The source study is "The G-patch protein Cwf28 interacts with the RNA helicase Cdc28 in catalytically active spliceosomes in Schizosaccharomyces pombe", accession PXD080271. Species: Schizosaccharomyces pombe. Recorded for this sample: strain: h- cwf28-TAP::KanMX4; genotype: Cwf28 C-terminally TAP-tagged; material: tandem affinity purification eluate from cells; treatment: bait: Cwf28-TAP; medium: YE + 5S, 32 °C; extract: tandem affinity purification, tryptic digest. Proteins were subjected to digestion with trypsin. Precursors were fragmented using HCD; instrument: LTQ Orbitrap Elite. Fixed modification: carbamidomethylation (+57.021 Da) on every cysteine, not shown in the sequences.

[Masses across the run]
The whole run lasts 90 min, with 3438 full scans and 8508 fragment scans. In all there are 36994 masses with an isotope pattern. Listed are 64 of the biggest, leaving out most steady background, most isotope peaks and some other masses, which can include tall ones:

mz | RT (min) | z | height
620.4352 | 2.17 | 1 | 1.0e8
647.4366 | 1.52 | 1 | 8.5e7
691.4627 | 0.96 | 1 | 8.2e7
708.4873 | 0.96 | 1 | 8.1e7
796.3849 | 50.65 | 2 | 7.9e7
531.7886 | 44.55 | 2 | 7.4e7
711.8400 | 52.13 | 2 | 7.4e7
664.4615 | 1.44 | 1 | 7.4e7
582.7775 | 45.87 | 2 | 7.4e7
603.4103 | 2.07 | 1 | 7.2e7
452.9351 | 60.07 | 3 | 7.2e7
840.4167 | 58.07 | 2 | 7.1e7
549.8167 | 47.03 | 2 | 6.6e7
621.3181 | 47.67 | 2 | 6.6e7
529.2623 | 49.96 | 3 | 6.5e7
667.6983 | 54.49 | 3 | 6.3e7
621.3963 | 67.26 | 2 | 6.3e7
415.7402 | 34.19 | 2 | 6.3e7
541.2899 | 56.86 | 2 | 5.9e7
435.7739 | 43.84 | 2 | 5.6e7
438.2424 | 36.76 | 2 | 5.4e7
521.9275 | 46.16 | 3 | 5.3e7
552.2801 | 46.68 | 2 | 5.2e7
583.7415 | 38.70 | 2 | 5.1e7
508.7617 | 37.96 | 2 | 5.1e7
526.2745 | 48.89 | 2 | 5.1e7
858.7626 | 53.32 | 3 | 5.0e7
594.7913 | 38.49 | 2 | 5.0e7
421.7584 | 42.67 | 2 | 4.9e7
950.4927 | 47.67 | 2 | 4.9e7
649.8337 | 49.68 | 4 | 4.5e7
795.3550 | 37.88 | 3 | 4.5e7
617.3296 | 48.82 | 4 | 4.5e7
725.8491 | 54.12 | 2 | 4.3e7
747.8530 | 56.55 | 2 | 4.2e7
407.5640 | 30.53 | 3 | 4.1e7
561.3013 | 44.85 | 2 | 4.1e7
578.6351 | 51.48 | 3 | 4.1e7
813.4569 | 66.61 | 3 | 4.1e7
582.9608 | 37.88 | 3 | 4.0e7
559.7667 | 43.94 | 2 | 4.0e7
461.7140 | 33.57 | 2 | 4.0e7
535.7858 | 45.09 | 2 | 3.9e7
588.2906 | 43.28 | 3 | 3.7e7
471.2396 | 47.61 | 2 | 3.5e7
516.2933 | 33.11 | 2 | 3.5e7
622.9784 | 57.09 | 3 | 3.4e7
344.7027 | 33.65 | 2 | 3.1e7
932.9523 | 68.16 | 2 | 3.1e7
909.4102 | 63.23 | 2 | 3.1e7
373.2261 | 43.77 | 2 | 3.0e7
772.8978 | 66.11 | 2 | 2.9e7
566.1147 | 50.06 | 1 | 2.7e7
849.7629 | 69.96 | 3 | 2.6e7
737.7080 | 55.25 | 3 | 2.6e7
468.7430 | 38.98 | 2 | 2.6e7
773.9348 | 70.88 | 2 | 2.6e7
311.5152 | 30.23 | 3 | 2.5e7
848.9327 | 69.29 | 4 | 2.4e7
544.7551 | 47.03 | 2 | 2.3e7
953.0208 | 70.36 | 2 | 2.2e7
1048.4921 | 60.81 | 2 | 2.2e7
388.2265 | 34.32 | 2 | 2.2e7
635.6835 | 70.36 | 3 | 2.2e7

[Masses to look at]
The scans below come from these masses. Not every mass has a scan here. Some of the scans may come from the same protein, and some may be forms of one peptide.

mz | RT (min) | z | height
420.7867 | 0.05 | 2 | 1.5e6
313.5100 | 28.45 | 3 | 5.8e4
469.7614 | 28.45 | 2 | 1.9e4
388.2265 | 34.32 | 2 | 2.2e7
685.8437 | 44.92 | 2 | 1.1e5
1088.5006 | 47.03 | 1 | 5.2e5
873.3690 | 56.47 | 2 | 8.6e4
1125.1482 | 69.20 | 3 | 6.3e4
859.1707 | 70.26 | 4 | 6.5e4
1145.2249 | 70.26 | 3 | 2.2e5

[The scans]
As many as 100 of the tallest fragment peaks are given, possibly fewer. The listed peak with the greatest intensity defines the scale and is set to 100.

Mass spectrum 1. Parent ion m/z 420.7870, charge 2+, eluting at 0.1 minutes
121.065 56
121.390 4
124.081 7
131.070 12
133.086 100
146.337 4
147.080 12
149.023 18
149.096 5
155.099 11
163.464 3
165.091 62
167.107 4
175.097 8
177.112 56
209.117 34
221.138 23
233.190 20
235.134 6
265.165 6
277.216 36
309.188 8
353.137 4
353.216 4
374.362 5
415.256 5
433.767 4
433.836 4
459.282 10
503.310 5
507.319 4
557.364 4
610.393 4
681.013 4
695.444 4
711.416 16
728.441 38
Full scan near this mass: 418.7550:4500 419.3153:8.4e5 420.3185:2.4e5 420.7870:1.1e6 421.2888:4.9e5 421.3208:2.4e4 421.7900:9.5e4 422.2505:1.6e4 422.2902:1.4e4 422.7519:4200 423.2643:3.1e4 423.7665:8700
Assignment: unassigned

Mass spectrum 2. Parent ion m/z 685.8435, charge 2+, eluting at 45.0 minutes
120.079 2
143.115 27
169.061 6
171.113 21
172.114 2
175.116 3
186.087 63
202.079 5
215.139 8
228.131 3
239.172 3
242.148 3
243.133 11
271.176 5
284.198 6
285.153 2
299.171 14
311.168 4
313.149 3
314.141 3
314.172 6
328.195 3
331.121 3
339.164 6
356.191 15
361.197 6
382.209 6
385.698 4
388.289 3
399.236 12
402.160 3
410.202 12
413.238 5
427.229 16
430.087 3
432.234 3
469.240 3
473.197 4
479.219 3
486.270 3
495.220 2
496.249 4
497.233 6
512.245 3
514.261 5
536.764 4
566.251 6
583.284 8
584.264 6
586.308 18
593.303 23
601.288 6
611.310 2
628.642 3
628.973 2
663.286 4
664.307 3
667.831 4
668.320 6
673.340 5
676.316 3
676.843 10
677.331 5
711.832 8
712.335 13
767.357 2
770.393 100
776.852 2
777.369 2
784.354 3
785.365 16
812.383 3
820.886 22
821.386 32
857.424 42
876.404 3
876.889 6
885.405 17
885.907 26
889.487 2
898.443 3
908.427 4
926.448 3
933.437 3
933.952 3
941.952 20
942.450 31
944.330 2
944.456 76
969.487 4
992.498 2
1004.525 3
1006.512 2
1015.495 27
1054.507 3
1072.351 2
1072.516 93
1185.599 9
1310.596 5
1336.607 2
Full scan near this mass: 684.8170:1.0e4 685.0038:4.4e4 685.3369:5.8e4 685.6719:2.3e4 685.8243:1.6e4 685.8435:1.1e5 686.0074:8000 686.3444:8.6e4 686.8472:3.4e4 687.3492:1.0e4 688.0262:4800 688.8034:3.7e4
Assignment: ANIGASSPSPGAWR (0.99)
Source protein: Eukaryotic translation initiation factor 3 subunit A (tif32, O74760)
Labelled peaks: 175.12 is y1 +R; 361.20 is y2 +W; 432.23 is y3 +A; 586.31 is y5 +PG; 673.34 is y6 +S; 770.39 is y7 +P; 385.70 is y7++; 857.42 is y8 +S; 944.46 is y9 +S; 1015.50 is y10 +A; 1072.52 is y11 +G; 536.76 is y11++; 1185.60 is y12 +I; 593.30 is y12++; 186.09 is b2 +AN; 299.17 is b3 +I; 356.19 is b4 +G; 427.23 is b5 +A; 514.26 is b6 +S; 601.29 is b7 +S; 926.45 is y9-H2O; 1054.51 is y11-H2O; 169.06 is b2-NH3; 339.16 is b4-NH3; 410.20 is b5-NH3; 496.25 is b6-H2O; 497.23 is b6-NH3; 583.28 is b7-H2O; 584.26 is b7-NH3; 271.18 is a3; 328.20 is a4; 399.24 is a5; 676.84 is prec-H2O++; 677.33 is prec-NH3++; 171.11 is internal IG; 228.13 is internal NI; 242.15 is internal IGA; 285.15 is internal NIG; 313.15 is internal SPGA; 172.11 is internal IG M+1

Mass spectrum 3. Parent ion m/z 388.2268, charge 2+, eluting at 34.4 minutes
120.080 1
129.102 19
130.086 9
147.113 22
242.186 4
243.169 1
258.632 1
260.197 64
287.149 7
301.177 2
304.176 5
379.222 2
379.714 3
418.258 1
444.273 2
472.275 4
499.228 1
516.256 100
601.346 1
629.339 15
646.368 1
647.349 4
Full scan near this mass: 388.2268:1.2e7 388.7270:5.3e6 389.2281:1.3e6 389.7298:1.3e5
Assignment: unassigned

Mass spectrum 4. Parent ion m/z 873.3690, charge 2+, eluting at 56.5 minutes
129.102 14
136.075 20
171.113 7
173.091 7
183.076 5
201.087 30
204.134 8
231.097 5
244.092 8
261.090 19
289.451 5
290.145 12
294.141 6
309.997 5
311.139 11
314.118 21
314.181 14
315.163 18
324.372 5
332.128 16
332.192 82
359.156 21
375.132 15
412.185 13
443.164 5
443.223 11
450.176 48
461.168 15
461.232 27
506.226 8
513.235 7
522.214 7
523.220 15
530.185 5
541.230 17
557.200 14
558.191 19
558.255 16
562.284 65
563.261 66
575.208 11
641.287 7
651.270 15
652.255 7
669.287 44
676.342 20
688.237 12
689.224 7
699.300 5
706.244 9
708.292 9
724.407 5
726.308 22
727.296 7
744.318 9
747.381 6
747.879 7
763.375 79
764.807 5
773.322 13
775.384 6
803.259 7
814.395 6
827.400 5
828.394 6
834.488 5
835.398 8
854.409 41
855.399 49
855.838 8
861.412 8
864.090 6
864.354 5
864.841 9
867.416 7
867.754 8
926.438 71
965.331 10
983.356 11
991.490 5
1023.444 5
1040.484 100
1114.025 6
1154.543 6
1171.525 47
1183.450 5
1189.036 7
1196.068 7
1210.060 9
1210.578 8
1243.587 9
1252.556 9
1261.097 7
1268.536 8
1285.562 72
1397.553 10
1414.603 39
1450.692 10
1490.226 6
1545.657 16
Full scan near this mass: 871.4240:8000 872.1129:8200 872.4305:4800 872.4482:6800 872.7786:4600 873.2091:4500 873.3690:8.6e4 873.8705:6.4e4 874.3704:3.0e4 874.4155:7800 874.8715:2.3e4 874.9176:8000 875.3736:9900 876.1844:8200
Assignment: EAMENMNYSILCDR (0.99)
Source protein: Uncharacterized RNA-binding protein C428.12c (SPBC428.12c, O94359)
Labelled peaks: 290.15 is y2 +DR; 450.18 is y3 +C; 563.26 is y4 +L; 676.34 is y5 +I; 763.38 is y6 +S; 926.44 is y7 +Y; 1040.48 is y8 +N; 1171.53 is y9 +M; 1285.56 is y10 +N; 1414.60 is y11 +E; 1545.66 is y12 +M; 773.32 is y12++; 201.09 is b2 +EA; 332.13 is b3 +M; 461.17 is b4 +E; 575.21 is b5 +N; 706.24 is b6 +M; 983.36 is b8 +NY; 1023.44 is y8-NH3; 1268.54 is y10-NH3; 699.30 is y11-NH3++; 764.81 is y12-NH3++; 183.08 is b2-H2O; 314.12 is b3-H2O; 443.16 is b4-H2O; 557.20 is b5-H2O; 558.19 is b5-NH3; 688.24 is b6-H2O; 689.22 is b6-NH3; 803.26 is b7-NH3; 173.09 is a2; 864.35 is prec-H2O++; 864.84 is prec-NH3++; 244.09 is internal EN; 261.09 is internal ME; 375.13 is internal MEN; 136.08 is Imm-Y

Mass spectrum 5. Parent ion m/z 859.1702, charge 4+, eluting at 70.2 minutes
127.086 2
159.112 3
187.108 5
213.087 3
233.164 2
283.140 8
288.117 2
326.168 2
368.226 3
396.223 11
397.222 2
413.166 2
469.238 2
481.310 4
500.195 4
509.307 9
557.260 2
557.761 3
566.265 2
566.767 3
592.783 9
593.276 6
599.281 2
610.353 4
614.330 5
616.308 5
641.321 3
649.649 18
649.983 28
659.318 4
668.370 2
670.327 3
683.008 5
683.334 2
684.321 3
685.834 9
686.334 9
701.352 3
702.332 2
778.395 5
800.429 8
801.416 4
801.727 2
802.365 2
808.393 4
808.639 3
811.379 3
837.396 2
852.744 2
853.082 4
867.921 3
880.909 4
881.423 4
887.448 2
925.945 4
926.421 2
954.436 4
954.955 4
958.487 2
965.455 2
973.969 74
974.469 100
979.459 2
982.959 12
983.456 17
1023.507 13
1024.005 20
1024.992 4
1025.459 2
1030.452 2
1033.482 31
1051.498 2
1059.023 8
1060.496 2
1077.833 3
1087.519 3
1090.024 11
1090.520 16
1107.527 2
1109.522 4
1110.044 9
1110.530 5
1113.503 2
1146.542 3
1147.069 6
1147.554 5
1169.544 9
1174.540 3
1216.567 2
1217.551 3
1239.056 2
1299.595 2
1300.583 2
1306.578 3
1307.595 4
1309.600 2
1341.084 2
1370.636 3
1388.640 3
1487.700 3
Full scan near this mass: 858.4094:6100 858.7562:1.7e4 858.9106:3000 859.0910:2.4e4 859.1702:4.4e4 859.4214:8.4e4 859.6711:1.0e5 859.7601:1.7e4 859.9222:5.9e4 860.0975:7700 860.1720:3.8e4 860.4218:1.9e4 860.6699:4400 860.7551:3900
Assignment: VSPANFALSAEETAVPDIAMLHPESADFQTFK (0.90)
Source protein: Uncharacterized RNA-binding protein C428.12c (SPBC428.12c, O94359)
Labelled peaks: 1169.54 is y10; 811.38 is y14++; 867.92 is y15++ +I; 973.97 is y17++ +PD; 649.65 is y17+++; 1023.51 is y18++ +V; 1059.02 is y19++ +A; 187.11 is b2 +VS; 469.24 is b5 +PAN; 616.31 is b6 +F; 800.43 is b8 +AL; 887.45 is b9 +S; 958.49 is b10 +A; 1216.57 is b12 +EE; 926.42 is y8-NH3; 701.35 is y12-H2O++; 965.46 is y17-NH3++; 599.28 is b6-NH3; 670.33 is b7-NH3; 1300.58 is b13-NH3; 1370.64 is b14-H2O; 159.11 is a2; 283.14 is internal PAN; 288.12 is internal SAE; 326.17 is internal PDI; 500.20 is internal PESAD; 614.33 is internal PANFAL; 649.98 is y17+++ M+1; 974.47 is y17++ M+1; 1024.01 is y18++ M+1

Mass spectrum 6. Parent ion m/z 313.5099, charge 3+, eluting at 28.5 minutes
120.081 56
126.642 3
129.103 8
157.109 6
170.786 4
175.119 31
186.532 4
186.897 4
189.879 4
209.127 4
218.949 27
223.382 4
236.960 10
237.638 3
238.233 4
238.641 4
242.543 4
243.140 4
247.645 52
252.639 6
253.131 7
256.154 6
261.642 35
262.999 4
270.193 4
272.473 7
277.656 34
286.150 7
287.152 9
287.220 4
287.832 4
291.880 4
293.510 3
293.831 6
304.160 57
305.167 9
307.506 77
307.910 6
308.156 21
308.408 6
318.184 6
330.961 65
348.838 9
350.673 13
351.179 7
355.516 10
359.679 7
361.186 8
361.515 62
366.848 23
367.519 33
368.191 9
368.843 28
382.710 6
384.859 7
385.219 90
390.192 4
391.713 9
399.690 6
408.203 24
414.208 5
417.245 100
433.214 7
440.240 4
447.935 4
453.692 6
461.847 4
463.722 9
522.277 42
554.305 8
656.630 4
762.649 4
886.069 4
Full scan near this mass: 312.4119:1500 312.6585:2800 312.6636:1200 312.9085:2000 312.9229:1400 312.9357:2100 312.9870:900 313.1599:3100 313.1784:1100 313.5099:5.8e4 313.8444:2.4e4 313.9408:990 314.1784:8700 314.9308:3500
Assignment: RIDHLER (0.99)
Source protein: Eukaryotic translation initiation factor 3 subunit A (tif32, O74760)
Labelled peaks: 175.12 is y1 +R; 304.16 is y2 +E; 417.25 is y3 +L; 209.13 is y3++; 554.31 is y4 +H; 277.66 is y4++; 391.71 is y6++ +ID; 270.19 is b2 +RI; 385.22 is b3 +D; 522.28 is b4 +H; 261.64 is b4++; 318.18 is b5++ +L; 382.71 is b6++ +E; 157.11 is y1-H2O; 286.15 is y2-H2O; 368.19 is b3-NH3; 252.64 is b4-H2O++; 253.13 is b4-NH3++; 307.51 is prec-H2O+++

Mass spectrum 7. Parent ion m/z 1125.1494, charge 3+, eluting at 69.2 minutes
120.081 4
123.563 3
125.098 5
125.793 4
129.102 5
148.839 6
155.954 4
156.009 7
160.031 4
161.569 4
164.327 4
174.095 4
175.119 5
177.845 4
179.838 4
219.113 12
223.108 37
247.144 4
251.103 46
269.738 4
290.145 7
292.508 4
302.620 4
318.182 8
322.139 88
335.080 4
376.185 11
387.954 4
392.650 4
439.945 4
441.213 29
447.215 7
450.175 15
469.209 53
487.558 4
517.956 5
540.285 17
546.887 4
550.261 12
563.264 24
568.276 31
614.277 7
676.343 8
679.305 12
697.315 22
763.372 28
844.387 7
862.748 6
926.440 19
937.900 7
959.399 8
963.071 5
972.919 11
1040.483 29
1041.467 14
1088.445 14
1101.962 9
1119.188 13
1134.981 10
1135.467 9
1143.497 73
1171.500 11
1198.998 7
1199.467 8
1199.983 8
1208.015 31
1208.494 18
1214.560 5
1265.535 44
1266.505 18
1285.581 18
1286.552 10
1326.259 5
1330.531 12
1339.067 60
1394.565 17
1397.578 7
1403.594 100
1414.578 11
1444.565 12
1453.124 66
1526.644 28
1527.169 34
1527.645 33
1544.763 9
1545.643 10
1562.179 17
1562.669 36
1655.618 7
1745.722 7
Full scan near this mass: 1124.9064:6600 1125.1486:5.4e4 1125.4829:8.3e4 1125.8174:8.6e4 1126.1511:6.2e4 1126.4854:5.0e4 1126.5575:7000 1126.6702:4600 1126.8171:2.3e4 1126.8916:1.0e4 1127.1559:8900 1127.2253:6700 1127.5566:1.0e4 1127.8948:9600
Against scan 4, the neutral mass is about 1627.70 Da heavier. The peaks in common include that scan's y3, y4, y5, y6, y7, y8, y10 and y12.
Assignment: SYAFVEFDEPEDAKEAMENMNYSILCDR (0.99)
Source protein: Uncharacterized RNA-binding protein C428.12c (SPBC428.12c, O94359)
Labelled peaks: 175.12 is y1 +R; 290.15 is y2 +D; 450.18 is y3 +C; 563.26 is y4 +L; 676.34 is y5 +I; 763.37 is y6 +S; 926.44 is y7 +Y; 1040.48 is y8 +N; 1285.58 is y10 +NM; 1545.64 is y12 +ME; 1745.72 is y14 +EA; 972.92 is y16++ +AK; 1143.50 is y19++ +PED; 1208.02 is y20++ +E; 1265.54 is y21++ +D; 1339.07 is y22++ +F; 1403.59 is y23++ +E; 1453.12 is y24++ +V; 1526.64 is y25++ +F; 1562.18 is y26++ +A; 251.10 is b2 +SY; 322.14 is b3 +A; 469.21 is b4 +F; 568.28 is b5 +V; 697.32 is b6 +E; 844.39 is b7 +F; 959.40 is b8 +D; 1088.45 is b9 +E; 1101.96 is b19++; 1397.58 is y11-NH3; 1527.65 is y12-H2O; 1134.98 is y19-NH3++; 1199.00 is y20-H2O++; 1330.53 is y22-NH3++; 1394.57 is y23-H2O++; 550.26 is b5-H2O; 679.31 is b6-H2O; 223.11 is a2; 441.21 is a4; 540.29 is a5; 219.11 is internal AF; 247.14 is internal FV; 318.18 is internal AFV; 376.19 is internal FVE; 120.08 is Imm-F; 1562.67 is y26++ M+1

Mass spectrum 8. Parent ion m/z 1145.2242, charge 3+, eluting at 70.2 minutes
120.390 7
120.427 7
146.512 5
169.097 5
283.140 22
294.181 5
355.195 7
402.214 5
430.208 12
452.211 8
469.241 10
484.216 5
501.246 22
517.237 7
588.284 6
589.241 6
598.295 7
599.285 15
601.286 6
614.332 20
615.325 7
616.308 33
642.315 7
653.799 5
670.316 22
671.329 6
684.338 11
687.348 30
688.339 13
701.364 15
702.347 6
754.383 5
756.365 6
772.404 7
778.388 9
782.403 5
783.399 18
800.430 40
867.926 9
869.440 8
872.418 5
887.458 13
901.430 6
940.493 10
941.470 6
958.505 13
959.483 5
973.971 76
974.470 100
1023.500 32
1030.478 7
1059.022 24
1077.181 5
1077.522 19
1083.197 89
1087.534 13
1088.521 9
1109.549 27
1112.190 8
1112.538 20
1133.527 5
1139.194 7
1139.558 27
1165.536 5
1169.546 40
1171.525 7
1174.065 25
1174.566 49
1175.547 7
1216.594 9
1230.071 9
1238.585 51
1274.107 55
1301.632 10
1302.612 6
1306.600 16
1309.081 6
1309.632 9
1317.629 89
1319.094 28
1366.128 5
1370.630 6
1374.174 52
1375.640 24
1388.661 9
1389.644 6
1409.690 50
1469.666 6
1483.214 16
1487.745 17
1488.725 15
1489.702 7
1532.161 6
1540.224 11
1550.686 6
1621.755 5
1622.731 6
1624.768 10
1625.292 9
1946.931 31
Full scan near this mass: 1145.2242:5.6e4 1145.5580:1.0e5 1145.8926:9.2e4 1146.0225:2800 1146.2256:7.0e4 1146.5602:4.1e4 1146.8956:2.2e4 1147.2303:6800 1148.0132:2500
The same neutral mass as scan 5, at another charge and at about the same time. Shared peaks include scan 5's b9, b10, b12, y10, y15++, y17++, y18++ and y19++.
Assignment: VSPANFALSAEETAVPDIAMLHPESADFQTFK (0.99)
Source protein: Uncharacterized RNA-binding protein C428.12c (SPBC428.12c, O94359)
Labelled peaks: 294.18 is y2 +FK; 1169.55 is y10; 1306.60 is y11 +H; 653.80 is y11++; 1621.76 is y14 +AML; 867.93 is y15++ +I; 1946.93 is y17 +PD; 973.97 is y17++; 1023.50 is y18++ +V; 1059.02 is y19++ +A; 1109.55 is y20++ +T; 1174.07 is y21++ +E; 1238.59 is y22++ +E; 1274.11 is y23++ +A; 1374.17 is y25++ +LS; 1409.69 is y26++ +A; 1483.21 is y27++ +F; 1540.22 is y28++ +N; 1083.20 is y30+++ +PA; 355.20 is b4; 469.24 is b5 +N; 616.31 is b6 +F; 687.35 is b7 +A; 800.43 is b8 +L; 887.46 is b9 +S; 958.51 is b10 +A; 1087.53 is b11 +E; 1216.59 is b12 +E; 1317.63 is b13 +T; 1388.66 is b14 +A; 1487.75 is b15 +V; 1165.54 is y21-NH3++; 1230.07 is y22-NH3++; 169.10 is b2-H2O; 452.21 is b5-NH3; 598.30 is b6-H2O; 599.29 is b6-NH3; 670.32 is b7-NH3; 783.40 is b8-NH3; 869.44 is b9-H2O; 940.49 is b10-H2O; 941.47 is b10-NH3; 1139.56 is prec-NH3+++; 283.14 is internal PAN; 430.21 is internal PANF; 501.25 is internal PANFA; 614.33 is internal PANFAL; 974.47 is y17++ M+1; 1174.57 is y21++ M+1

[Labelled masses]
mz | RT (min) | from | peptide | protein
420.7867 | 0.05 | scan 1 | unlabelled | -
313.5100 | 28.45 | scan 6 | RIDHLER | tif32
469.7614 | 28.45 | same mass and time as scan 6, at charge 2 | RIDHLER | tif32
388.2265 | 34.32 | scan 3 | unlabelled | -
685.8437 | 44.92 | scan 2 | ANIGASSPSPGAWR | tif32
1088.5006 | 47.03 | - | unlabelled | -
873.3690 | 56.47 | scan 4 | EAMENMNYSILCDR | SPBC428.12c
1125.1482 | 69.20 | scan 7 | SYAFVEFDEPEDAKEAMENMNYSILCDR | SPBC428.12c
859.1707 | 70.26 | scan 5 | VSPANFALSAEETAVPDIAMLHPESADFQTFK | SPBC428.12c
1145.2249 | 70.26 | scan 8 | VSPANFALSAEETAVPDIAMLHPESADFQTFK | SPBC428.12c

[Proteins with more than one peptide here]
- Scans 2 and 6: 2 peptides of Eukaryotic translation initiation factor 3 subunit A (tif32, O74760). These scans cover residues 681-687 and 869-882 of its 932 residues.
- Scans 4, 5, 7 and 8: 3 peptides of Uncharacterized RNA-binding protein C428.12c (SPBC428.12c, O94359). These scans cover residues 47-74 and 78-109 of its 116 residues.